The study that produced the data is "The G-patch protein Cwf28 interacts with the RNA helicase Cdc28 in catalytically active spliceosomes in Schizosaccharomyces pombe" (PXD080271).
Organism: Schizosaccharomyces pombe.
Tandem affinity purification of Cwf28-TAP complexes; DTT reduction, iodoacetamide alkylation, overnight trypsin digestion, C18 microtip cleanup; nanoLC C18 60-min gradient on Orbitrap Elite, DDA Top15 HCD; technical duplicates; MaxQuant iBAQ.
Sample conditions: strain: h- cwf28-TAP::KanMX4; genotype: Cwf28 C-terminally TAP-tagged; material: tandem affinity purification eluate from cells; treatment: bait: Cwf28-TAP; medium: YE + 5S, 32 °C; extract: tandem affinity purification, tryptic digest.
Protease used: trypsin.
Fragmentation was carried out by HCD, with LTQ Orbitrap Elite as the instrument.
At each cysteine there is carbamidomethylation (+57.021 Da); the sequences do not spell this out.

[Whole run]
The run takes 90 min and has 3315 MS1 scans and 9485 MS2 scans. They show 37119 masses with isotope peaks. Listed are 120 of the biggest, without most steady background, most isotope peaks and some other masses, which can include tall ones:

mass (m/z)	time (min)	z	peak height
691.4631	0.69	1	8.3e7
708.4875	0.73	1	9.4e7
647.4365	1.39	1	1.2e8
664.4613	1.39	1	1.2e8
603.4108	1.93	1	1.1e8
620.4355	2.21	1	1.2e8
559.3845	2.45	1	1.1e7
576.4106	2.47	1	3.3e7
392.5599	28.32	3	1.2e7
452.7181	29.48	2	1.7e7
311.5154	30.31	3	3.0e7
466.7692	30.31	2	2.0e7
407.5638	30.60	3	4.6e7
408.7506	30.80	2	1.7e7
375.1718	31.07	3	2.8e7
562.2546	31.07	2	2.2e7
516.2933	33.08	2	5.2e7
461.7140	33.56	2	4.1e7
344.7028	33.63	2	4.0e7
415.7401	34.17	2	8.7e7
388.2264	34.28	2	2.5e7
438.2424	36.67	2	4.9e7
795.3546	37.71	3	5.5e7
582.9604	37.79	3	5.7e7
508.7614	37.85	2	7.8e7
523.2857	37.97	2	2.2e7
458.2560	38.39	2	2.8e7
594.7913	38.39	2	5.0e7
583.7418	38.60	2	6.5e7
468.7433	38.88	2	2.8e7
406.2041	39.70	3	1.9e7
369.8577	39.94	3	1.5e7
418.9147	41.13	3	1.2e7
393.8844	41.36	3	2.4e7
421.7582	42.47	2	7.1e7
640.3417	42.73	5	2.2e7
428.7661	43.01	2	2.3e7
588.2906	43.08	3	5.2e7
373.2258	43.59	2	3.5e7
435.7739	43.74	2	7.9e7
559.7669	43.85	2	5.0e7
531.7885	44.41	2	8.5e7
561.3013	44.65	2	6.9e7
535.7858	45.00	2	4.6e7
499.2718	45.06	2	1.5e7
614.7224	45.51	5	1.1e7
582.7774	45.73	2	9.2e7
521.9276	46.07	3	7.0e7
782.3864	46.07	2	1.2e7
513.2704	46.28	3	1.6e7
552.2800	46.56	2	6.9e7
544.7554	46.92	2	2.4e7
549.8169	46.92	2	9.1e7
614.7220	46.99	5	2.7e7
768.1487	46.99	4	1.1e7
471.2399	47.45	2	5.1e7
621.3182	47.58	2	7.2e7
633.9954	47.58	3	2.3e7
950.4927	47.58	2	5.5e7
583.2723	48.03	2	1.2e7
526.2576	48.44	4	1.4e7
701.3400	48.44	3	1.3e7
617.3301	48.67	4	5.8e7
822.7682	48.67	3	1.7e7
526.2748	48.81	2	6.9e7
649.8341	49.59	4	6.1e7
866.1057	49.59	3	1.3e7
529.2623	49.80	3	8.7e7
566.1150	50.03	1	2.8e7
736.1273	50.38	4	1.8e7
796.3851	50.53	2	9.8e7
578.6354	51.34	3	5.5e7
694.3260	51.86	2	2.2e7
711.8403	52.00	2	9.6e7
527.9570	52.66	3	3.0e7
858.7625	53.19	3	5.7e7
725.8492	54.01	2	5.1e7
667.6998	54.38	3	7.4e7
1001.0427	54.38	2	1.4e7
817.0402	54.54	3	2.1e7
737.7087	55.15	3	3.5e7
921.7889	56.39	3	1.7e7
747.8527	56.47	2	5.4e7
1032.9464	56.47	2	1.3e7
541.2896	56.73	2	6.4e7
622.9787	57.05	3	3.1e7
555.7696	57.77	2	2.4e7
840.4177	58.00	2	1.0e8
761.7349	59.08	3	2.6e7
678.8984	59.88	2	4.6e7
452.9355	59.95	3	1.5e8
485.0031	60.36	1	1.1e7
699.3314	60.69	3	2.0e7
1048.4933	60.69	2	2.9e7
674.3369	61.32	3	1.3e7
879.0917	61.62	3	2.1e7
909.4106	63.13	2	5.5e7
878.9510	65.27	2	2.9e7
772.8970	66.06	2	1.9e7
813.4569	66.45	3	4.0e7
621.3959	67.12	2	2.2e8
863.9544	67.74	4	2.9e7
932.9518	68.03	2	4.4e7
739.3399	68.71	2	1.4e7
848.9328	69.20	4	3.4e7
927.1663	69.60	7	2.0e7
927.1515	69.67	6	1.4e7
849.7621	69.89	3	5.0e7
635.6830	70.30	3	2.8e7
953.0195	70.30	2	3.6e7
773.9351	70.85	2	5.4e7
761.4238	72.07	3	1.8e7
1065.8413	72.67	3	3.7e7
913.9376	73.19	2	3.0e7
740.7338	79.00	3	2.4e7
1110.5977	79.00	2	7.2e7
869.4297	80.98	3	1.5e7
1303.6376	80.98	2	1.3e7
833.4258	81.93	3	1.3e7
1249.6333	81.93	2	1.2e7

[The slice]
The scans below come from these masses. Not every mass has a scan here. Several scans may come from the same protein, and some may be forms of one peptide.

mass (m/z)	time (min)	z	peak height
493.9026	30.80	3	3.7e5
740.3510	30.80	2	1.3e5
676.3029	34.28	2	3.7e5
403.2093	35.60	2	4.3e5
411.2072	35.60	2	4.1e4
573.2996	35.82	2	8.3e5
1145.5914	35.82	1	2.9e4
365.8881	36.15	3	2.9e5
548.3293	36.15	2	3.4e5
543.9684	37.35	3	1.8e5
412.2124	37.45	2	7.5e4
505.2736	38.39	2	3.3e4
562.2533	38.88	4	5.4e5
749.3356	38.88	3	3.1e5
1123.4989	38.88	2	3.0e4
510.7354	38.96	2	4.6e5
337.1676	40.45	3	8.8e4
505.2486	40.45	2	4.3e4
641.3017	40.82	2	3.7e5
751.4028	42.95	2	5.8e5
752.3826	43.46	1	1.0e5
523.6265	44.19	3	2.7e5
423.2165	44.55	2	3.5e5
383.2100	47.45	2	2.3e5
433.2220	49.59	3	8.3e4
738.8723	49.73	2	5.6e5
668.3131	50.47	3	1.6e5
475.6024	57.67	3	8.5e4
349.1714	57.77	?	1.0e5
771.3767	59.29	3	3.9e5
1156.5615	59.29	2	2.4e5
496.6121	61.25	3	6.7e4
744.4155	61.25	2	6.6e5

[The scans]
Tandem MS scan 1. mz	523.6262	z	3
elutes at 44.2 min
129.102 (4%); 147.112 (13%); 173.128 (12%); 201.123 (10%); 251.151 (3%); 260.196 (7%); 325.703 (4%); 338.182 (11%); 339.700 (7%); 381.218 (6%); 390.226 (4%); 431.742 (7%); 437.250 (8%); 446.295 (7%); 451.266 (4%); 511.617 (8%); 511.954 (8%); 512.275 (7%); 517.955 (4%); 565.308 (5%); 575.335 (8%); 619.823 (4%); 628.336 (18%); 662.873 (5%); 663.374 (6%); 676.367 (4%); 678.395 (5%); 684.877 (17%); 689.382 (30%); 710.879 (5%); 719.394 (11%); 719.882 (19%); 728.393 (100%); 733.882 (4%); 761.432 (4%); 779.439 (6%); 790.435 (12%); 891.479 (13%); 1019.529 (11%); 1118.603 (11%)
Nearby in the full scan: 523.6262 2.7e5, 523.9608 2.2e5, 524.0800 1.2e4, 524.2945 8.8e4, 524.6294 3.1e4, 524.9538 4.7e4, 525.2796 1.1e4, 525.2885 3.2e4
Marked peaks: {"y1": 147.112, "y2": 260.196, "y4": 446.295, "y5": 575.335, "y6": 689.382, "y7": 790.435, "y8": 891.479, "y9": 1019.529, "y10": 1118.603, "y11(2+)": 628.336, "y12(2+)": 684.877, "y13(2+)": 728.393, "b2": 201.123, "b4": 451.266, "b6": 678.395, "b6(2+)": 339.700, "b7": 779.439, "b7(2+)": 390.226, "y1-H2O": 129.102, "y11-NH3(2+)": 619.823, "y12-NH3(2+)": 676.367, "y13-H2O(2+)": 719.394, "y13-NH3(2+)": 719.882, "b7-H2O": 761.432, "b7-H2O(2+)": 381.218, "b8-H2O(2+)": 431.742, "a2": 173.128, "p-NH3(3+)": 517.955, "int. LH": 251.151, "int. SLH": 338.182, "int. SLHV": 437.250}
Top candidate: ISLHVQTTNESVIK
Conf.: 99%
Also possible: n/a
Source protein: Pre-mRNA-splicing factor cwf24 (cwf24, Q9P6R8)

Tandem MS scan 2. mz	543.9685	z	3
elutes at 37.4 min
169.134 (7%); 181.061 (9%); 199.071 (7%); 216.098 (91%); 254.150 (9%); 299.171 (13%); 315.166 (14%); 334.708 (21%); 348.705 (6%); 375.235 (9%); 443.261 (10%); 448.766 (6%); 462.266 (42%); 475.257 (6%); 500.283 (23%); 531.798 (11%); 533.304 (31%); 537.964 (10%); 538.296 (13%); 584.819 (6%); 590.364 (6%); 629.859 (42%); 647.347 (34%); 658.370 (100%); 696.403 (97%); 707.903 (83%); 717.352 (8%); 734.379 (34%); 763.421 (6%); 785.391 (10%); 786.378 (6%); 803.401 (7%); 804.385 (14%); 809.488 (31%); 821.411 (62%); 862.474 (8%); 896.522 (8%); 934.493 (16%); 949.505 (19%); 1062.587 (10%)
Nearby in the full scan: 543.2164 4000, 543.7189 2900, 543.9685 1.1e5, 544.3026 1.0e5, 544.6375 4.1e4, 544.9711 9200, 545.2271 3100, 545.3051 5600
Marked peaks: {"y3": 375.235, "y4": 462.266, "y5": 533.304, "y6": 647.347, "y7": 734.379, "y8": 821.411, "y9": 934.493, "b4": 443.261, "b5": 500.283, "b6(2+)": 299.171, "b7": 696.403, "b7(2+)": 348.705, "b8": 809.488, "b9": 896.522, "b9(2+)": 448.766, "b12(2+)": 584.819, "y7-NH3": 717.352, "y8-H2O": 803.401, "y8-NH3": 804.385, "p-H2O(3+)": 537.964, "p-NH3(3+)": 538.296, "int. SQ": 216.098, "int. VGP": 254.150, "int. SQV": 315.166}
Top candidate: KSQVGPVLSSNASTVR
Conf.: 99%
Also possible: n/a
Source protein: Pre-mRNA-splicing factor cwf24 (cwf24, Q9P6R8)

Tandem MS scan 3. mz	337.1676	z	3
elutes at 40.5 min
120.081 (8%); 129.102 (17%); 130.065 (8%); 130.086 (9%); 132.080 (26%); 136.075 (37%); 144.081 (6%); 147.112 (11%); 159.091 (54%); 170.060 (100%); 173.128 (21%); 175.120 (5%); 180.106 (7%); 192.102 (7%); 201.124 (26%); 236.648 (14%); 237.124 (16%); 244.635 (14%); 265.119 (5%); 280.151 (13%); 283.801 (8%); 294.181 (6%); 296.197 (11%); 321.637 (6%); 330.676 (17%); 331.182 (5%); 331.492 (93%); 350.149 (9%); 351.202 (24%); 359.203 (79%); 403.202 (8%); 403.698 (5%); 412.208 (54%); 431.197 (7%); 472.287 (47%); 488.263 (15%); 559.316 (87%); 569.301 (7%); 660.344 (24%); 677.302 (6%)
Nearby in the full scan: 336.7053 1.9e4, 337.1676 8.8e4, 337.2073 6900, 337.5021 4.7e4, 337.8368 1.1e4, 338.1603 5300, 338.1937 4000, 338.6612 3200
Marked peaks: {"y1": 147.112, "y2": 294.181, "y3": 351.202, "y4": 488.263, "y4(2+)": 244.635, "y5(2+)": 280.151, "y6": 660.344, "y6(2+)": 330.676, "y7(2+)": 412.208, "b2": 350.149, "y1-H2O": 129.102, "y1-NH3": 130.086, "y7-H2O(2+)": 403.202, "y7-NH3(2+)": 403.698, "p-NH3(3+)": 331.492, "int. YT-CO": 237.124, "int. YT": 265.119, "F immonium": 120.081, "Y immonium": 136.075, "W immonium": 159.091}
Top candidate: WYTAHGFK
Conf.: 99%
Also possible: n/a
Source protein: Pre-mRNA-splicing factor cwf24 (cwf24, Q9P6R8)

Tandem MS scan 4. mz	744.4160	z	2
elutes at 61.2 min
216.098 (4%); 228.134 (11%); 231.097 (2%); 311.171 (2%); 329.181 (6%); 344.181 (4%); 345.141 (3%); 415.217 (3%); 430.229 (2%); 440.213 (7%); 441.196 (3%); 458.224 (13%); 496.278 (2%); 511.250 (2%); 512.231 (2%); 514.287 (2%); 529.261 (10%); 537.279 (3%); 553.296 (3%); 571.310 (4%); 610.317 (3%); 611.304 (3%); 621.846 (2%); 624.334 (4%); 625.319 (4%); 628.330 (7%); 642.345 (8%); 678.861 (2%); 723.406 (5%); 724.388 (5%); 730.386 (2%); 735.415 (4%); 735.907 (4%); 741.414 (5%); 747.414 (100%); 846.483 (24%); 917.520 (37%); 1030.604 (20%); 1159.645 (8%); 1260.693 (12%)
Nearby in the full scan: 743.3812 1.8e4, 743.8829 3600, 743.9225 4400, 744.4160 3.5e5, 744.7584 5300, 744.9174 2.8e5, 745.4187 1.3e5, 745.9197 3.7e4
Marked peaks: {"y4": 537.279, "y6": 747.414, "y7": 846.483, "y8": 917.520, "y9": 1030.604, "y10": 1159.645, "y11": 1260.693, "b2": 228.134, "b3": 329.181, "b4": 458.224, "b5": 571.310, "b6": 642.345, "b7": 741.414, "y6-NH3": 730.386, "y11-H2O(2+)": 621.846, "y12-H2O(2+)": 678.861, "b3-H2O": 311.171, "b4-H2O": 440.213, "b4-NH3": 441.196, "b5-H2O": 553.296, "b6-H2O": 624.334, "b6-NH3": 625.319, "b7-H2O": 723.406, "b7-NH3": 724.388, "a4": 430.229, "p-H2O(2+)": 735.415, "p-NH3(2+)": 735.907, "int. NT": 216.098, "int. TE": 231.097, "int. TEL": 344.181, "int. NTE": 345.141, "int. TELA": 415.217}
Top candidate: INTELAVPIFQSR
Conf.: 99%
Also possible: n/a
Source protein: Pre-mRNA-splicing factor cwf24 (cwf24, Q9P6R8)

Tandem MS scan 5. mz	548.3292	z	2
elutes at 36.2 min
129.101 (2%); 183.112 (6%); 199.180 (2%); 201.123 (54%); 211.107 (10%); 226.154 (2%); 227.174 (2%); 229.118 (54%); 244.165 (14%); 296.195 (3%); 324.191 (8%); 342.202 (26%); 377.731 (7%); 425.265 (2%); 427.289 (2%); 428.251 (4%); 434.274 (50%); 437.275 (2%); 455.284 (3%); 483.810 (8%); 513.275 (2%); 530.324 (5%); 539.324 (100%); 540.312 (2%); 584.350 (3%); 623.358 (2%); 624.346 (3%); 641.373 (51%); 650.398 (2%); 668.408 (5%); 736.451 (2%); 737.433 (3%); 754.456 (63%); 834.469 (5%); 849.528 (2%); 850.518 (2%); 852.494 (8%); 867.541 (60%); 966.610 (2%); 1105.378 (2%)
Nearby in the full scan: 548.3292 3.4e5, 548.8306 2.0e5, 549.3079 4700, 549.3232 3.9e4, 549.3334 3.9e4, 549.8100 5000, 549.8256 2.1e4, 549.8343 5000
Marked peaks: {"y2": 244.165, "y4": 428.251, "y5": 584.350, "y6": 641.373, "y7": 754.456, "y7(2+)": 377.731, "y8": 867.541, "y8(2+)": 434.274, "y9": 966.610, "y9(2+)": 483.810, "b2": 229.118, "b3": 342.202, "b4": 455.284, "b6": 668.408, "b8": 852.494, "y1-H2O": 129.101, "y2-H2O": 226.154, "y6-H2O": 623.358, "y6-NH3": 624.346, "y7-H2O": 736.451, "y7-NH3": 737.433, "y8-H2O": 849.528, "y8-NH3": 850.518, "y8-H2O(2+)": 425.265, "b2-H2O": 211.107, "b3-H2O": 324.191, "b4-H2O": 437.275, "b6-H2O": 650.398, "a2": 201.123, "a4": 427.289, "p-H2O(2+)": 539.324, "int. IL-CO": 199.180, "int. IL": 227.174}
Top candidate: EVILGRPSPK
Conf.: 99%
Also possible: n/a
Source protein: Pre-mRNA-splicing factor cwf24 (cwf24, Q9P6R8)

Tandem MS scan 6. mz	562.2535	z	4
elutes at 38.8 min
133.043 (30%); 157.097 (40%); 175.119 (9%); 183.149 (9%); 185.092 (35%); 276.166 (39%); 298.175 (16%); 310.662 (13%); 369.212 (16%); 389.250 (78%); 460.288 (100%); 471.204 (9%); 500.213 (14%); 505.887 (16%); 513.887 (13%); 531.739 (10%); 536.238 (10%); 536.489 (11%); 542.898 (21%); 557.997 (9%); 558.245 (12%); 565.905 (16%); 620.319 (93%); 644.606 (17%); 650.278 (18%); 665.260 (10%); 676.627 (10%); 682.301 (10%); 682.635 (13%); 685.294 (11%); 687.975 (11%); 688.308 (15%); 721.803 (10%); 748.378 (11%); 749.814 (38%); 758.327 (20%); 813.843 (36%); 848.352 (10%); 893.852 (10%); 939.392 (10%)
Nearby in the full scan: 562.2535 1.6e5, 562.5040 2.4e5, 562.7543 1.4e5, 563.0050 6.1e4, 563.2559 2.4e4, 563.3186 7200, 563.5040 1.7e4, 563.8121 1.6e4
Marked peaks: {"y1": 175.119, "y2": 276.166, "y3": 389.250, "y4": 460.288, "y5": 620.319, "y5(2+)": 310.662, "y6": 748.378, "y12(2+)": 758.327, "y12(3+)": 505.887, "y15(2+)": 939.392, "y16(3+)": 650.278, "y17(3+)": 687.975, "b2": 185.092, "b3": 298.175, "b4": 369.212, "b10(2+)": 531.739, "b12(2+)": 685.294, "b13(2+)": 749.814, "b13(3+)": 500.213, "b14(2+)": 813.843, "b14(3+)": 542.898, "b15(2+)": 893.852, "a2": 157.097, "p-NH3(4+)": 557.997, "C(cam) immonium": 133.043, "p-NH3(4+) iso1": 558.245, "y17(3+) iso1": 688.308}
Top candidate: SPIATTCGHHFCEQCAITR
Conf.: 99%
Also possible: n/a
Source protein: Pre-mRNA-splicing factor cwf24 (cwf24, Q9P6R8)

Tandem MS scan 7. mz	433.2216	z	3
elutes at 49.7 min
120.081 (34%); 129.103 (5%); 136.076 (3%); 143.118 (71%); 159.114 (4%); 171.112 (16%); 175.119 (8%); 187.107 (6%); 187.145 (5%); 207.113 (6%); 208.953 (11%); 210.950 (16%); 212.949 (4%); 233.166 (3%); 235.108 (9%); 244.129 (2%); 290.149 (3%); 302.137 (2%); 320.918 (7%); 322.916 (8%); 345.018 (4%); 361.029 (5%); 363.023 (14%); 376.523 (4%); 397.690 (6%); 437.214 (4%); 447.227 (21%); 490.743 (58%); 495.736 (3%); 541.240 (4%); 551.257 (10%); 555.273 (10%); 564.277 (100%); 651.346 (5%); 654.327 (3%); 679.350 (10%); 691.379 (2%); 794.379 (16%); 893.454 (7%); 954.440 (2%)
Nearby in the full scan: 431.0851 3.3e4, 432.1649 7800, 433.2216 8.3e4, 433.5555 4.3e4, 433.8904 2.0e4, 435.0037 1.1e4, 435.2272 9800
Marked peaks: {"y1": 175.119, "y2": 290.149, "y3": 437.214, "y4": 551.257, "y5": 679.350, "y6": 794.379, "y6(2+)": 397.690, "y7": 893.454, "y7(2+)": 447.227, "y8(2+)": 490.743, "y9(2+)": 564.277, "y9(3+)": 376.523, "b2": 171.112, "y9-H2O(2+)": 555.273, "a2": 143.118, "int. SV-CO": 159.114, "int. SV": 187.107, "int. FS-CO": 207.113, "int. FS": 235.108, "int. DK": 244.129, "int. SVD": 302.137, "F immonium": 120.081}
Top candidate: GLFSVDKNFDR
Conf.: 99%
Also possible: n/a
Source protein: Pre-mRNA-splicing factor cwf24 (cwf24, Q9P6R8)

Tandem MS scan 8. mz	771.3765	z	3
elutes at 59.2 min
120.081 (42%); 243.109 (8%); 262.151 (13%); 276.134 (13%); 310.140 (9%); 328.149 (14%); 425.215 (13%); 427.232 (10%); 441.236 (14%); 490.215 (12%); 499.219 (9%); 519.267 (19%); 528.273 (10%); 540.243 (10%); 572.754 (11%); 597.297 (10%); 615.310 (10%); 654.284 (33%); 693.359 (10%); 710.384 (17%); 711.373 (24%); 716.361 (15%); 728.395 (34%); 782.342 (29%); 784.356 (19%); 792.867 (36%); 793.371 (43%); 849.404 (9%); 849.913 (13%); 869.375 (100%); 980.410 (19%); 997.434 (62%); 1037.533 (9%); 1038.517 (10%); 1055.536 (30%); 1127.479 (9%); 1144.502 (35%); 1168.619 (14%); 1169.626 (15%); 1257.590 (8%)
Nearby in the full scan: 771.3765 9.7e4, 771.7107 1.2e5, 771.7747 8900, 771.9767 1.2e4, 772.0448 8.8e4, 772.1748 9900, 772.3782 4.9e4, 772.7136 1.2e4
Marked peaks: {"y2": 262.151, "y3": 425.215, "y4": 540.243, "y5": 654.284, "y6": 782.342, "y7": 869.375, "y8": 997.434, "y8(2+)": 499.219, "y9": 1144.502, "y9(2+)": 572.754, "y10": 1257.590, "y13(2+)": 792.867, "y14(2+)": 849.404, "b4": 427.232, "b6": 615.310, "b7": 728.395, "b10": 1055.536, "b11": 1168.619, "y8-NH3": 980.410, "y8-H2O(2+)": 490.215, "y9-NH3": 1127.479, "y13-NH3(2+)": 784.356, "b6-H2O": 597.297, "b7-H2O": 710.384, "b7-NH3": 711.373, "b10-H2O": 1037.533, "b10-NH3": 1038.517, "int. NQ": 243.109, "int. FQ": 276.134, "int. PTE-H2O": 310.140, "int. PTE": 328.149, "int. LPTE": 441.236, "int. PTELFQ": 716.361, "F immonium": 120.081, "y13(2+) iso1": 793.371, "y14(2+) iso1": 849.913, "b11 iso1": 1169.626}
Top candidate: LANQSTLPTELFQSQNDYSR
Conf.: 99%
Also possible: n/a
Source protein: Pre-mRNA-splicing factor cwf24 (cwf24, Q9P6R8)

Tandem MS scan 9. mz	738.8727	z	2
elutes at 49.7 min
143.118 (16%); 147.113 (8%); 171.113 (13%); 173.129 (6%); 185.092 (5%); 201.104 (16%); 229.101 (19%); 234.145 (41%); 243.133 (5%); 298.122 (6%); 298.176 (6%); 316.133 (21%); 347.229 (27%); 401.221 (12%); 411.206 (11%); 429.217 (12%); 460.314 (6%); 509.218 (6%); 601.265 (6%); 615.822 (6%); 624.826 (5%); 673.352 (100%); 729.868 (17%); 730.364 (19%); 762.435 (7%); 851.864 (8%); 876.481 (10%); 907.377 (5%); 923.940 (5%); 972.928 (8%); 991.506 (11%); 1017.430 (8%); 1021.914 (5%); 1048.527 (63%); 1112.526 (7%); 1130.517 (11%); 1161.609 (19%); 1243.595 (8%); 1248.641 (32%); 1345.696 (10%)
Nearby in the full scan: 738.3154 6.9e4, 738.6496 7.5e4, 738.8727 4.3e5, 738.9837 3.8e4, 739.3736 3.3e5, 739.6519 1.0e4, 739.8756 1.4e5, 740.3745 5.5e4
Marked peaks: {"y1": 147.113, "y2": 234.145, "y3": 347.229, "y4": 460.314, "y7": 762.435, "y8": 876.481, "y9": 991.506, "y10": 1048.527, "y11": 1161.609, "y12": 1248.641, "y12(2+)": 624.826, "y13": 1345.696, "y13(2+)": 673.352, "b2": 229.101, "b3": 316.133, "b4": 429.217, "b6": 601.265, "b10": 1017.430, "b11": 1130.517, "b12": 1243.595, "y12-H2O(2+)": 615.822, "b3-H2O": 298.122, "b4-H2O": 411.206, "a2": 201.104, "a4": 401.221, "p-H2O(2+)": 729.868, "p-NH3(2+)": 730.364, "int. LG-CO": 143.118, "int. LG": 171.113, "int. PS": 185.092, "int. PSL": 298.176}
Top candidate: MPSLGDNSNTIISK
Conf.: 99%
Also possible: n/a
Source protein: Pre-mRNA-splicing factor cwf24 (cwf24, Q9P6R8)

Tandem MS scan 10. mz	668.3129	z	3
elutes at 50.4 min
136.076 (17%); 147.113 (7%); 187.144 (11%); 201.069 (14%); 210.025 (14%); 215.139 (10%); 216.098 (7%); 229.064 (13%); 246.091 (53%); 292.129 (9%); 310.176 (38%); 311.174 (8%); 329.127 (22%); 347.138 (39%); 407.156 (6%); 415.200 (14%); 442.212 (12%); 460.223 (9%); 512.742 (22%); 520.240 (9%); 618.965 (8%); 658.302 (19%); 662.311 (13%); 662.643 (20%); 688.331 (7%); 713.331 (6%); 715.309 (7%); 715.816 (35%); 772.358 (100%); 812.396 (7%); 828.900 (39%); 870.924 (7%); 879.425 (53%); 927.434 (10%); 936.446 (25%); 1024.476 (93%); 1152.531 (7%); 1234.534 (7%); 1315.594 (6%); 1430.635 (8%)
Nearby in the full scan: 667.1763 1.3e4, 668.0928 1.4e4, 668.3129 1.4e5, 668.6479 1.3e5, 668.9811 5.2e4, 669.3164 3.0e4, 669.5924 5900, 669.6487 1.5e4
Marked peaks: {"y1": 147.113, "y2": 310.176, "y5": 713.331, "y6": 812.396, "y8": 1024.476, "y8(2+)": 512.742, "y9": 1152.531, "y10": 1315.594, "y10(2+)": 658.302, "y11": 1430.635, "y11(2+)": 715.816, "y12(2+)": 772.358, "y13(2+)": 828.900, "y14(2+)": 879.425, "y15(2+)": 936.446, "b2": 246.091, "b3": 347.138, "b4": 460.223, "b6": 688.331, "b2-NH3": 229.064, "b3-H2O": 329.127, "b4-H2O": 442.212, "p-H2O(3+)": 662.311, "p-NH3(3+)": 662.643, "int. TI-CO": 187.144, "int. TI": 215.139, "int. NT": 216.098, "int. YQ": 292.129, "int. DYQ": 407.156, "int. IDYQ": 520.240, "int. PDVCKD": 715.309, "Y immonium": 136.076}
Top candidate: MNTIIDYQPDVCKDYK
Conf.: 99%
Also possible: n/a
Source protein: Pre-mRNA-splicing factor cwf24 (cwf24, Q9P6R8)

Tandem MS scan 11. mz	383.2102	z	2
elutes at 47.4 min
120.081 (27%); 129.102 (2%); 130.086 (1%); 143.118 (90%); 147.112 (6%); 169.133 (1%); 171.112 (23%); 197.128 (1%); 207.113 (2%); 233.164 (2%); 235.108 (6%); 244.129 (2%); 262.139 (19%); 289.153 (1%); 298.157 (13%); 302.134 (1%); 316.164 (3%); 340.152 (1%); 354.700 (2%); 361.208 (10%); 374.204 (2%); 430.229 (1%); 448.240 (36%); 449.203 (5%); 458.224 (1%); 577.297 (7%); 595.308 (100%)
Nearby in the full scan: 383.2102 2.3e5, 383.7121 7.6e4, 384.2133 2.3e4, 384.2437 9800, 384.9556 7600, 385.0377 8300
Relative to scan 7, the neutral mass is about 532.24 Da lighter. Shared peaks include that scan's b2. Shifted by that mass, divided by the ion's charge: that scan's y5 to 147.112 (y1 here), y6 to 262.139 (y2 here), y7 to 361.208 (y3 here), y9(2+) to 298.157 (y5(2+) here).
Marked peaks: {"y1": 147.112, "y2": 262.139, "y3": 361.208, "y4": 448.240, "y5": 595.308, "y5(2+)": 298.157, "y6(2+)": 354.700, "b2": 171.112, "y1-H2O": 129.102, "y1-NH3": 130.086, "y2-H2O": 244.129, "y4-H2O": 430.229, "y5-H2O": 577.297, "y5-H2O(2+)": 289.153, "a2": 143.118, "p-H2O(2+)": 374.204, "int. FS-CO": 207.113, "int. FS": 235.108, "int. SVD": 302.134, "int. FSVD": 449.203, "F immonium": 120.081}
Top candidate: GLFSVDK
Conf.: 99%
Also possible: n/a
Source protein: Pre-mRNA-splicing factor cwf24 (cwf24, Q9P6R8)

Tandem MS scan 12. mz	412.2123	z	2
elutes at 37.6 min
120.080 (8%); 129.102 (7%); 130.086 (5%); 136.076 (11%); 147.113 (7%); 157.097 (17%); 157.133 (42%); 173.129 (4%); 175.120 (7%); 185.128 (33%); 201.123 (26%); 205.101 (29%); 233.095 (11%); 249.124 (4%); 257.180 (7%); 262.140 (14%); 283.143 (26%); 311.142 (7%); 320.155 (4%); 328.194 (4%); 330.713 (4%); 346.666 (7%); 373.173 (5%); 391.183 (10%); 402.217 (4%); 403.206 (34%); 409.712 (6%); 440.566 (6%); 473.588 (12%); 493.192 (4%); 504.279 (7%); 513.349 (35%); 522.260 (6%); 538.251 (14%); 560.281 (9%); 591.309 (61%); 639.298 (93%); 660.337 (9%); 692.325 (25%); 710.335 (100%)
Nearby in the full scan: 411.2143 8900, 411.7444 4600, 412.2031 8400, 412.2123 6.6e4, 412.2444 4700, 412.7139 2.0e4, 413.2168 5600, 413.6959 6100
Marked peaks: {"y1": 147.113, "y2": 262.140, "y3": 391.183, "y4": 538.251, "y5": 639.298, "y5(2+)": 320.155, "y6": 710.335, "b2": 185.128, "y1-H2O": 129.102, "y1-NH3": 130.086, "y3-H2O": 373.173, "y6-H2O": 692.325, "y6-H2O(2+)": 346.666, "a2": 157.133, "p-H2O(2+)": 403.206, "int. TF": 249.124, "int. TFED": 493.192, "F immonium": 120.080}
Top candidate: IATFEDK
Conf.: 99%
Also possible: n/a
Source protein: Pre-mRNA-splicing factor cwf24 (cwf24, Q9P6R8)

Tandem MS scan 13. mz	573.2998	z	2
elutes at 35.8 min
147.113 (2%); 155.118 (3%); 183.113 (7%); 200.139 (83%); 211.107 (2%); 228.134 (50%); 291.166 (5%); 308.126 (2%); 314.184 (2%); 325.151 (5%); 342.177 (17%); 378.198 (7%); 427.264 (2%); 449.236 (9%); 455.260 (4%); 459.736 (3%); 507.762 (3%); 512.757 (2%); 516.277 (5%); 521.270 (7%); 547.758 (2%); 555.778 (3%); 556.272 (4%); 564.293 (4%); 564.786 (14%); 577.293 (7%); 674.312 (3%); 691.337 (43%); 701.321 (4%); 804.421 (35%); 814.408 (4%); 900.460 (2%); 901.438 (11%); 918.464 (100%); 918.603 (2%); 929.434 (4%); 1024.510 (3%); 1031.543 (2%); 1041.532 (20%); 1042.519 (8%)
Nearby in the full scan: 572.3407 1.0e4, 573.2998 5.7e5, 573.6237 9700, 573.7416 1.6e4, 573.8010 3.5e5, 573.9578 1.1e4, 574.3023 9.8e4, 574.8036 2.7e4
Marked peaks: {"y1": 147.113, "y3": 291.166, "y4": 378.198, "y5": 449.236, "y6": 577.293, "y7": 691.337, "y8": 804.421, "y9": 918.464, "y9(2+)": 459.736, "y10": 1031.543, "y10(2+)": 516.277, "b2": 228.134, "b3": 342.177, "b4": 455.260, "y7-NH3": 674.312, "y9-H2O": 900.460, "y9-NH3": 901.438, "y10-NH3(2+)": 507.762, "b2-NH3": 211.107, "b3-NH3": 325.151, "a2": 200.139, "a3": 314.184, "a4": 427.264, "p-H2O(2+)": 564.293, "p-NH3(2+)": 564.786}
Top candidate: NLNINQASGSK
Conf.: 99%
Also possible: n/a
Source protein: Pre-mRNA-splicing factor cwf24 (cwf24, Q9P6R8)

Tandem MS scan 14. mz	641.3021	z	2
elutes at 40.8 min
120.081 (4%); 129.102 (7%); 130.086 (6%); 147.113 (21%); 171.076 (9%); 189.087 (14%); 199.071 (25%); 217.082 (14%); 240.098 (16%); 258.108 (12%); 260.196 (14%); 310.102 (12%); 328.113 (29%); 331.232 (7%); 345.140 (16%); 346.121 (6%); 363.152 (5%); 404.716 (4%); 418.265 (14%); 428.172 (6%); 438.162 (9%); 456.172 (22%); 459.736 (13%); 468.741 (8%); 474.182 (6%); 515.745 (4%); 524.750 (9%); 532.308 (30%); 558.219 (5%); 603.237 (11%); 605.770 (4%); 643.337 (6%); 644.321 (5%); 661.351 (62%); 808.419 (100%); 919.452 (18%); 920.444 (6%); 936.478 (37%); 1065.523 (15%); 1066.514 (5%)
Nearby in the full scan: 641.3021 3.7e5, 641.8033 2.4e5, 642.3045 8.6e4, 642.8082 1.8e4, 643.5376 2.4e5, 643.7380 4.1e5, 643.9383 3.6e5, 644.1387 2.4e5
Marked peaks: {"y1": 147.113, "y2": 260.196, "y3": 331.232, "y4": 418.265, "y5": 532.308, "y6": 661.351, "y7": 808.419, "y7(2+)": 404.716, "y8": 936.478, "y8(2+)": 468.741, "y9": 1065.523, "b2": 217.082, "b3": 346.121, "b4": 474.182, "y1-H2O": 129.102, "y1-NH3": 130.086, "y6-H2O": 643.337, "y6-NH3": 644.321, "y8-NH3": 919.452, "y8-H2O(2+)": 459.736, "y9-NH3(2+)": 524.750, "b2-H2O": 199.071, "b3-H2O": 328.113, "b4-H2O": 456.172, "b5-H2O": 603.237, "a2": 189.087, "int. EQ-H2O": 240.098, "int. EQ": 258.108, "int. SEQ": 345.140, "F immonium": 120.081}
Top candidate: ESEQFENSALK
Conf.: 99%
Also possible: n/a
Source protein: Pre-mRNA-splicing factor cwf24 (cwf24, Q9P6R8)

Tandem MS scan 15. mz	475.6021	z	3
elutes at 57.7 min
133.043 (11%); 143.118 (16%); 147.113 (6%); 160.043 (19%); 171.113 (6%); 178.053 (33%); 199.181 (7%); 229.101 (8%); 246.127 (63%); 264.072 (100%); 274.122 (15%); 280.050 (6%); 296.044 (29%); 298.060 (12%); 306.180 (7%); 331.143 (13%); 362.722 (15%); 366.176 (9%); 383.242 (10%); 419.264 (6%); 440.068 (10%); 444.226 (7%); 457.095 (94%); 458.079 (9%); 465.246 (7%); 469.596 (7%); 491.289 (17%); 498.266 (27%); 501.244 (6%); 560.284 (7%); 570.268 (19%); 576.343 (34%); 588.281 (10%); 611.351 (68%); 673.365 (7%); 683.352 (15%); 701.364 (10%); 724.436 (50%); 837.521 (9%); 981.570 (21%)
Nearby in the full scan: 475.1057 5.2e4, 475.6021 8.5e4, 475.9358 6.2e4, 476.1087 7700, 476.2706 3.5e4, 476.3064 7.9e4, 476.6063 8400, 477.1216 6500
Marked peaks: {"y1": 147.113, "y3": 383.242, "y4": 498.266, "y5": 611.351, "y5(2+)": 306.180, "y6": 724.436, "y6(2+)": 362.722, "y7": 837.521, "y7(2+)": 419.264, "y9": 981.570, "y9(2+)": 491.289, "y11(2+)": 576.343, "b2": 274.122, "b3": 331.143, "b4": 444.226, "b5": 501.244, "b6": 588.281, "b7": 701.364, "b6-H2O": 570.268, "b7-H2O": 683.352, "a1": 133.043, "a2": 246.127, "a6": 560.284, "p-H2O(3+)": 469.596, "int. LG-CO": 143.118, "int. LG": 171.113, "int. IDH": 366.176, "int. IDHV": 465.246}
Top candidate: CLGIGSLLIDHVK
Conf.: 99%
Also possible: n/a
Source protein: Pre-mRNA-splicing factor cwf24 (cwf24, Q9P6R8)

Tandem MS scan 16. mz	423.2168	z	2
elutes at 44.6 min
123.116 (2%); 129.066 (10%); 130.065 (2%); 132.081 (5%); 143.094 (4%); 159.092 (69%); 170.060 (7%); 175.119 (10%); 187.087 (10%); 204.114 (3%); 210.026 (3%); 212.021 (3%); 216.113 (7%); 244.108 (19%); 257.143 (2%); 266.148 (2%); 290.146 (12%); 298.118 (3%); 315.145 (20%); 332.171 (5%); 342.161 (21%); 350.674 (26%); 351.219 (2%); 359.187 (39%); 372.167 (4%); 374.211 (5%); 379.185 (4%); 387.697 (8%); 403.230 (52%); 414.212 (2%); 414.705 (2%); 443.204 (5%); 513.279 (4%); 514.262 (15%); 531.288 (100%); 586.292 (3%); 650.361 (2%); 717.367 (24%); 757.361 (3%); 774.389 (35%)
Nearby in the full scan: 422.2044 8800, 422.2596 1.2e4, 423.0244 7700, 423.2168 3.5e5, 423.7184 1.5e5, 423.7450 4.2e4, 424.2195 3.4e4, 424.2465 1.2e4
Marked peaks: {"y1": 175.119, "y2": 290.146, "y3": 403.230, "y4": 531.288, "y4(2+)": 266.148, "y5": 717.367, "y5(2+)": 359.187, "y6": 774.389, "y6(2+)": 387.697, "b2": 129.066, "b3": 315.145, "b4": 443.204, "y4-H2O": 513.279, "y4-NH3": 514.262, "y4-H2O(2+)": 257.143, "y5-NH3(2+)": 350.674, "y6-NH3": 757.361, "y6-NH3(2+)": 379.185, "p-H2O(2+)": 414.212, "p-NH3(2+)": 414.705, "int. GW-CO": 216.113, "int. GW": 244.108, "int. GWQ": 372.167, "W immonium": 159.092}
Top candidate: AGWQLDR
Conf.: 99%
Also possible: n/a
Source protein: Pre-mRNA-splicing factor cwf24 (cwf24, Q9P6R8)

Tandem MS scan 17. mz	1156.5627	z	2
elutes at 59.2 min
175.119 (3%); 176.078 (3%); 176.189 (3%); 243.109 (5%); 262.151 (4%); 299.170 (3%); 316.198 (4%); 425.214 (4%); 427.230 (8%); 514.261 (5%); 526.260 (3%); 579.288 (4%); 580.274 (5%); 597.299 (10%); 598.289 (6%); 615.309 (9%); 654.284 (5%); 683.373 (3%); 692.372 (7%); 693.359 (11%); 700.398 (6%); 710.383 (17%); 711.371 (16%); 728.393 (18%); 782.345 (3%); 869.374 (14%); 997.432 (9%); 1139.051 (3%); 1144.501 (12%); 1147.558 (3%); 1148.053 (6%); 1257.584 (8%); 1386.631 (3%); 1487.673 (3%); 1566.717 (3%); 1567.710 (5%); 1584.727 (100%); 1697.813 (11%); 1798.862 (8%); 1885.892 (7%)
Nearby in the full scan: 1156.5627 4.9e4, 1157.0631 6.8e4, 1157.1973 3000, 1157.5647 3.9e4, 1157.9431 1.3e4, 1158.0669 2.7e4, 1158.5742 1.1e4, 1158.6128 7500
The same neutral mass as scan 8, in a different charge state and at about the same time. Recurring here: that scan's y2, y3, y5, y6, y7, y8, y9 and y10.
Marked peaks: {"y1": 175.119, "y2": 262.151, "y3": 425.214, "y5": 654.284, "y6": 782.345, "y7": 869.374, "y8": 997.432, "y9": 1144.501, "y10": 1257.584, "y11": 1386.631, "y12": 1487.673, "y13": 1584.727, "y14": 1697.813, "y15": 1798.862, "y16": 1885.892, "b3": 299.170, "b4": 427.230, "b5": 514.261, "b6": 615.309, "b7": 728.393, "y13-H2O": 1566.717, "y13-NH3": 1567.710, "b6-H2O": 597.299, "b6-NH3": 598.289, "b7-H2O": 710.383, "b7-NH3": 711.371, "a7": 700.398, "p-H2O(2+)": 1147.558, "p-NH3(2+)": 1148.053, "int. NQ": 243.109}
Top candidate: LANQSTLPTELFQSQNDYSR
Conf.: 99%
Also possible: n/a
Source protein: Pre-mRNA-splicing factor cwf24 (cwf24, Q9P6R8)

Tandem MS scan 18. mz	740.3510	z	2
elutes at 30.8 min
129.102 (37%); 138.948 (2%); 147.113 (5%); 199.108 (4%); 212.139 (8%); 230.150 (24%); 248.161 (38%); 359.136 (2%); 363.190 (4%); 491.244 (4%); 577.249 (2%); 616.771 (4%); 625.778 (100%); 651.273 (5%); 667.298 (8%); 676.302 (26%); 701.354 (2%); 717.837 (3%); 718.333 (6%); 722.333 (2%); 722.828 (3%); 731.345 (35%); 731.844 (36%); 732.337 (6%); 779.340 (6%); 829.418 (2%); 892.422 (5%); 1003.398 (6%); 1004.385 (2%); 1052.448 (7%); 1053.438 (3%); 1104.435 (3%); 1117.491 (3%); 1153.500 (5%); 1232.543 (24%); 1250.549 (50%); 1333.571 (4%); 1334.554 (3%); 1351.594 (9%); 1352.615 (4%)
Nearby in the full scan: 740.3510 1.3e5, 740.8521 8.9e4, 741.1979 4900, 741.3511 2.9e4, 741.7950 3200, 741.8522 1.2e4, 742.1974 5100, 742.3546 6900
Marked peaks: {"y1": 147.113, "y2": 248.161, "y3": 363.190, "y5": 491.244, "y6": 651.273, "y7": 779.340, "y8": 892.422, "y9": 1052.448, "y10": 1153.500, "y10(2+)": 577.249, "y11": 1250.549, "y11(2+)": 625.778, "y12": 1351.594, "y12(2+)": 676.302, "b2": 230.150, "b6": 701.354, "b7": 829.418, "b10": 1117.491, "b11": 1232.543, "b11(2+)": 616.771, "b12": 1333.571, "b12(2+)": 667.298, "y1-H2O": 129.102, "y12-NH3": 1334.554, "b2-H2O": 212.139, "p-H2O(2+)": 731.345, "p-NH3(2+)": 731.844, "int. TP": 199.108, "int. PTC": 359.136}
Top candidate: KTPTCIQCGADTK
Conf.: 99%
Also possible: n/a
Source protein: Pre-mRNA-splicing factor cwf24 (cwf24, Q9P6R8)

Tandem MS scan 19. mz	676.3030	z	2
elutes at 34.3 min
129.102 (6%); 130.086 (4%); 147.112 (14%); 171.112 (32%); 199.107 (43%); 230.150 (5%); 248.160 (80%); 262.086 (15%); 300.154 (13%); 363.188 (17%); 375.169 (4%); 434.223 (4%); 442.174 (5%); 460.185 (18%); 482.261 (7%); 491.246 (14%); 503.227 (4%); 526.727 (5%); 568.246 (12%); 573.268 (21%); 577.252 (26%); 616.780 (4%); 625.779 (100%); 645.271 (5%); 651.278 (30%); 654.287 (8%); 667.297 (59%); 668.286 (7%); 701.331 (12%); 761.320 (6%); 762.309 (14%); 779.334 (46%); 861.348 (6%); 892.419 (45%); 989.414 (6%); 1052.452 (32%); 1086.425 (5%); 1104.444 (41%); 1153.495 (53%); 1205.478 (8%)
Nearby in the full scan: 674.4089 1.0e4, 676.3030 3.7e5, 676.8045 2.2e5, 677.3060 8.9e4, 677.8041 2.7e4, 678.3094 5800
Relative to scan 18, the neutral mass is about 128.10 Da lighter. Shared peaks include that scan's y5, y6, y7, y8, y9, y10, y10(2+) and y11(2+). Moved by the same mass: scan 18's b6 to 573.268 (b5 here), b7 to 701.331 (b6 here), b10 to 989.414 (b9 here), b11 to 1104.444 (b10 here), b12 to 1205.478 (b11 here).
Marked peaks: {"y1": 147.112, "y2": 248.160, "y3": 363.188, "y4": 434.223, "y5": 491.246, "y6": 651.278, "y7": 779.334, "y8": 892.419, "y9": 1052.452, "y9(2+)": 526.727, "y10": 1153.495, "y10(2+)": 577.252, "y11(2+)": 625.779, "b2": 199.107, "b3": 300.154, "b4": 460.185, "b5": 573.268, "b6": 701.331, "b7": 861.348, "b9": 989.414, "b10": 1104.444, "b11": 1205.478, "y1-H2O": 129.102, "y1-NH3": 130.086, "y2-H2O": 230.150, "y7-H2O": 761.320, "y7-NH3": 762.309, "y10-H2O(2+)": 568.246, "y11-H2O(2+)": 616.780, "b4-H2O": 442.174, "b10-H2O": 1086.425, "a2": 171.112, "p-H2O(2+)": 667.297, "int. TC": 262.086, "int. TCI": 375.169, "int. TCIQ": 503.227}
Top candidate: TPTCIQCGADTK
Conf.: 99%
Also possible: n/a
Source protein: Pre-mRNA-splicing factor cwf24 (cwf24, Q9P6R8)

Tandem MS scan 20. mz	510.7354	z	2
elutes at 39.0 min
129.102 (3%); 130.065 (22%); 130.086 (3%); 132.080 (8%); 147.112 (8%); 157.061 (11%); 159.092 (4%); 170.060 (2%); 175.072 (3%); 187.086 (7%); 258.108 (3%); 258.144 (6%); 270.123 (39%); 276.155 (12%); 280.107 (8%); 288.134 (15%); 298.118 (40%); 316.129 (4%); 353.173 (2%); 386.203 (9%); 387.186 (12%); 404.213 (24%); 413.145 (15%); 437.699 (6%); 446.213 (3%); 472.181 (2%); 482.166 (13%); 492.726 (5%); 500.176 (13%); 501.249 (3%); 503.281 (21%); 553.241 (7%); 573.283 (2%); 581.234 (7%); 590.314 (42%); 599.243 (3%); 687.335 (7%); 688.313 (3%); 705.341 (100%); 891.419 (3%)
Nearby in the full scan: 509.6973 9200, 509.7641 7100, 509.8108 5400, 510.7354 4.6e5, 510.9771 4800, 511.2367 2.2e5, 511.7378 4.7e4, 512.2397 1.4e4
Marked peaks: {"y1": 147.112, "y2": 276.155, "y3": 404.213, "y4": 503.281, "y5": 590.314, "y6": 705.341, "y6(2+)": 353.173, "y7": 891.419, "y7(2+)": 446.213, "b2": 316.129, "y1-H2O": 129.102, "y1-NH3": 130.086, "y2-H2O": 258.144, "y3-H2O": 386.203, "y3-NH3": 387.186, "y5-NH3": 573.283, "y6-H2O": 687.335, "y6-NH3": 688.313, "y7-NH3(2+)": 437.699, "b2-H2O": 298.118, "b3-H2O": 413.145, "b4-H2O": 500.176, "b5-H2O": 599.243, "a2": 288.134, "int. QE": 258.108, "W immonium": 159.092}
Top candidate: EWDSVQEK
Conf.: 99%
Also possible: n/a
Source protein: Pre-mRNA-splicing factor cwf24 (cwf24, Q9P6R8)

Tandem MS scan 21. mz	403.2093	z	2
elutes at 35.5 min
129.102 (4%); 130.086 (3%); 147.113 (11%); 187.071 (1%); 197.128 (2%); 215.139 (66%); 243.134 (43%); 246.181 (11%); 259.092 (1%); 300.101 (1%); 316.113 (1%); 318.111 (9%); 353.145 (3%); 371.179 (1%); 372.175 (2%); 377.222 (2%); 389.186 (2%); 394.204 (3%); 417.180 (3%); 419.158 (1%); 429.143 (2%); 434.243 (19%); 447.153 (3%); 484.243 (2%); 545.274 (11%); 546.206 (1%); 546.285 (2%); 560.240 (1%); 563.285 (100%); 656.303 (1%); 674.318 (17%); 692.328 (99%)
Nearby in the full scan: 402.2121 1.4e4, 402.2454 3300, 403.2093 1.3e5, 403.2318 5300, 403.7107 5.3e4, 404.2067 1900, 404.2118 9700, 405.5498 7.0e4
Marked peaks: {"y1": 147.113, "y2": 246.181, "y3": 377.222, "y4": 434.243, "y5": 563.285, "y6": 692.328, "b2": 243.134, "b3": 372.175, "b5": 560.240, "y1-H2O": 129.102, "y1-NH3": 130.086, "y5-H2O": 545.274, "y6-H2O": 674.318, "a2": 215.139, "p-H2O(2+)": 394.204, "int. EG": 187.071, "int. EE": 259.092, "int. EGM-H2O": 300.101, "int. EEG": 316.113, "int. EGM": 318.111, "int. EGMV": 417.180, "int. EEGM": 447.153}
Top candidate: LEEGMVK
Conf.: 99%
Also possible: n/a
Source protein: Pre-mRNA-splicing factor cwf24 (cwf24, Q9P6R8) (or a close relative)

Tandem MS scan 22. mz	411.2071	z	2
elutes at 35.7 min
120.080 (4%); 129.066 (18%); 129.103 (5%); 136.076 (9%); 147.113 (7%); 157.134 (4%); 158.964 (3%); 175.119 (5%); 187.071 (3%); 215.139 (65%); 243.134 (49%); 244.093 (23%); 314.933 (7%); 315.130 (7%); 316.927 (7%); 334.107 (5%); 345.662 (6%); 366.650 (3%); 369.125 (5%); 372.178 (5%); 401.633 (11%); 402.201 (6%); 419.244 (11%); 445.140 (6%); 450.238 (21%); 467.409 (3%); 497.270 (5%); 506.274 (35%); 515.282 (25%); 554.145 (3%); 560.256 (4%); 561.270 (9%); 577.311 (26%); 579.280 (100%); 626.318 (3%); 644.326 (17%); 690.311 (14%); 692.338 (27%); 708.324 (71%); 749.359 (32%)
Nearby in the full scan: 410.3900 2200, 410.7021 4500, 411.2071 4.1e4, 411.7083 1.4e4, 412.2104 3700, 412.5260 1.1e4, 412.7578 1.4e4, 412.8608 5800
Compared with scan 21, the neutral mass is about 16.00 Da heavier. Shared peaks include scan 21's b2, b3 and y1. Moved by the same mass: that scan's y4 to 450.238, y5 to 579.280, y6 to 708.324.
Marked peaks: {"y1": 147.113, "y4": 450.238, "y5": 579.280, "y6": 708.324, "b2": 243.134, "b3": 372.178, "y1-H2O": 129.103, "y5-CH4SO": 515.282, "y5-H2O": 561.270, "y6-CH4SO": 644.326, "y6-H2O": 690.311, "y6-H2O(2+)": 345.662, "a2": 215.139, "p-H2O(2+)": 402.201, "int. EG": 187.071, "int. EGM(ox)": 334.107}
Top candidate: LEEGM(ox)VK
Conf.: 95%
Also possible: n/a
Source protein: Pre-mRNA-splicing factor cwf24 (cwf24, Q9P6R8) (or a close relative)

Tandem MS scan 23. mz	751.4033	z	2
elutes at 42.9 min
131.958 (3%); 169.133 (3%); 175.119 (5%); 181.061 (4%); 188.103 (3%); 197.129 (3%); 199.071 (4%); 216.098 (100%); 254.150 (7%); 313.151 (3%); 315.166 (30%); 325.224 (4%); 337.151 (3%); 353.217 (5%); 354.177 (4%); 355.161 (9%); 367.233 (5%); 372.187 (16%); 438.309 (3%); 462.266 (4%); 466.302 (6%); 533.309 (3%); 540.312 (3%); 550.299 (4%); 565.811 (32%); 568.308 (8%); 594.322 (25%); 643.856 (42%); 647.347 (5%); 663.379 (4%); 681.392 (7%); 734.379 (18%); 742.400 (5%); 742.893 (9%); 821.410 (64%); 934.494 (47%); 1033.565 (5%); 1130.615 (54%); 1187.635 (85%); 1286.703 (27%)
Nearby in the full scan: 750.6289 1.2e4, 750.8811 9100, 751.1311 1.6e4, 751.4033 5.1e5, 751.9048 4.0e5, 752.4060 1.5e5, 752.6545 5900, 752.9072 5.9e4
Against scan 2, the neutral mass is about 128.09 Da lighter. Shared peaks include that scan's y4, y5, y6, y7, y8 and y9. Shifted by that mass: that scan's b4 to 315.166 (b3 here), b5 to 372.187 (b4 here), b7 to 568.308 (b6 here), b8 to 681.392 (b7 here).
Marked peaks: {"y1": 175.119, "y4": 462.266, "y5": 533.309, "y6": 647.347, "y7": 734.379, "y8": 821.410, "y9": 934.494, "y10": 1033.565, "y11": 1130.615, "y11(2+)": 565.811, "y12": 1187.635, "y12(2+)": 594.322, "y13": 1286.703, "y13(2+)": 643.856, "b2": 216.098, "b3": 315.166, "b4": 372.187, "b6": 568.308, "b7": 681.392, "b2-NH3": 199.071, "b4-H2O": 354.177, "b4-NH3": 355.161, "b6-H2O": 550.299, "b7-H2O": 663.379, "a2": 188.103, "a6": 540.312, "p-H2O(2+)": 742.400, "p-NH3(2+)": 742.893, "int. PV-CO": 169.133, "int. PV": 197.129, "int. VGP": 254.150, "int. VGPV": 353.217, "int. GPVL": 367.233}
Top candidate: SQVGPVLSSNASTVR
Conf.: 99%
Also possible: n/a
Source protein: Pre-mRNA-splicing factor cwf24 (cwf24, Q9P6R8)

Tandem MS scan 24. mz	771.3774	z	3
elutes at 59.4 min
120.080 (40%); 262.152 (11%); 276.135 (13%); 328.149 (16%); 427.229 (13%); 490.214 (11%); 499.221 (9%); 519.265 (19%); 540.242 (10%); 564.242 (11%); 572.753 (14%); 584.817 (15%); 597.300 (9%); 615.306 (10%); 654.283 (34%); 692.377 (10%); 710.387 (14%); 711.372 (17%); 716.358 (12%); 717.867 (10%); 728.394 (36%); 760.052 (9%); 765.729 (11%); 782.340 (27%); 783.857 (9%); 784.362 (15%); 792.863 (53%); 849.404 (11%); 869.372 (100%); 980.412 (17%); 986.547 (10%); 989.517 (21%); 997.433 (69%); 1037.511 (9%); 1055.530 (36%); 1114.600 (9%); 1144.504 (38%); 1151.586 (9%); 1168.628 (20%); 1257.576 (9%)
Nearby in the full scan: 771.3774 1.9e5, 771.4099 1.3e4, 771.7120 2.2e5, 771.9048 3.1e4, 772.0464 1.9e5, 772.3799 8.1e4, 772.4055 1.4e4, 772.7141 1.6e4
Same neutral mass as scan 17, at another charge and at about the same time. Recurring here: scan 17's b7, y2, y5, y6, y7, y8, y9 and y10.
Marked peaks: {"y2": 262.152, "y4": 540.242, "y5": 654.283, "y6": 782.340, "y7": 869.372, "y8": 997.433, "y8(2+)": 499.221, "y9": 1144.504, "y9(2+)": 572.753, "y10": 1257.576, "y13(2+)": 792.863, "y14(2+)": 849.404, "b4": 427.229, "b6": 615.306, "b7": 728.394, "b10": 1055.530, "b11": 1168.628, "y8-NH3": 980.412, "y8-H2O(2+)": 490.214, "y9-NH3(2+)": 564.242, "y13-H2O(2+)": 783.857, "y13-NH3(2+)": 784.362, "b6-H2O": 597.300, "b7-H2O": 710.387, "b7-NH3": 711.372, "b10-H2O": 1037.511, "b11-NH3": 1151.586, "int. FQ": 276.135, "int. PTE": 328.149, "int. PTELFQ": 716.358, "F immonium": 120.080}
Top candidate: LANQSTLPTELFQSQNDYSR
Conf.: 99%
Also possible: n/a
Source protein: Pre-mRNA-splicing factor cwf24 (cwf24, Q9P6R8)

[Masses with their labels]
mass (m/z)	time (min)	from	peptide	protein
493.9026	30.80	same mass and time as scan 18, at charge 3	KTPTCIQCGADTK	cwf24
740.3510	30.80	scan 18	KTPTCIQCGADTK	cwf24
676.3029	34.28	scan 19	TPTCIQCGADTK	cwf24
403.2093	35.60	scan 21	LEEGMVK	cwf24 (or a close relative)
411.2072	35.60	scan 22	LEEGM(ox)VK	cwf24 (or a close relative)
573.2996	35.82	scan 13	NLNINQASGSK	cwf24
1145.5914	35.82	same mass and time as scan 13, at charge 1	NLNINQASGSK	cwf24
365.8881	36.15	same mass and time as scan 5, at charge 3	EVILGRPSPK	cwf24
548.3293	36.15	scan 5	EVILGRPSPK	cwf24
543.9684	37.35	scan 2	KSQVGPVLSSNASTVR	cwf24
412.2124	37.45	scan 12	IATFEDK	cwf24
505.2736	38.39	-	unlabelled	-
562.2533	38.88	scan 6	SPIATTCGHHFCEQCAITR	cwf24
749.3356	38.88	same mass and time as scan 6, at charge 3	SPIATTCGHHFCEQCAITR	cwf24
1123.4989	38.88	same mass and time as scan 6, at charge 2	SPIATTCGHHFCEQCAITR	cwf24
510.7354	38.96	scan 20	EWDSVQEK	cwf24
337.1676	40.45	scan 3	WYTAHGFK	cwf24
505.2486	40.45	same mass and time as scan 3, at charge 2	WYTAHGFK	cwf24
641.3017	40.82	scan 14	ESEQFENSALK	cwf24
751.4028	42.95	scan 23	SQVGPVLSSNASTVR	cwf24
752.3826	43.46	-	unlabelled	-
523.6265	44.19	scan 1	ISLHVQTTNESVIK	cwf24
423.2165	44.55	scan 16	AGWQLDR	cwf24
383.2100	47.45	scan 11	GLFSVDK	cwf24
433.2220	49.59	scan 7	GLFSVDKNFDR	cwf24
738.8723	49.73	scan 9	MPSLGDNSNTIISK	cwf24
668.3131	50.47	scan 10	MNTIIDYQPDVCKDYK	cwf24
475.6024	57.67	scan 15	CLGIGSLLIDHVK	cwf24
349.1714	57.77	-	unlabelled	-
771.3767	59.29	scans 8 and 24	LANQSTLPTELFQSQNDYSR	cwf24
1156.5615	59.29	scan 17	LANQSTLPTELFQSQNDYSR	cwf24
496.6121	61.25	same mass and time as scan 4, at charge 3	INTELAVPIFQSR	cwf24
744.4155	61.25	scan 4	INTELAVPIFQSR	cwf24

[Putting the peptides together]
- Scans 1, 2, 3, 4, 5, 6, 7, 8, 9, 10, 11, 12, 13, 14, 15, 16, 17, 18, 19, 20, 21, 22, 23 and 24: 21 peptides of Pre-mRNA-splicing factor cwf24 (cwf24, Q9P6R8). These scans cover residues 5-28, 82-92, 123-152, 163-194, 216-230, 237-243, 263-281, 284-307, 365-378, 421-427, 455-467 and 478-499 of its 533 residues. 1 of the peptides could also come from a close relative.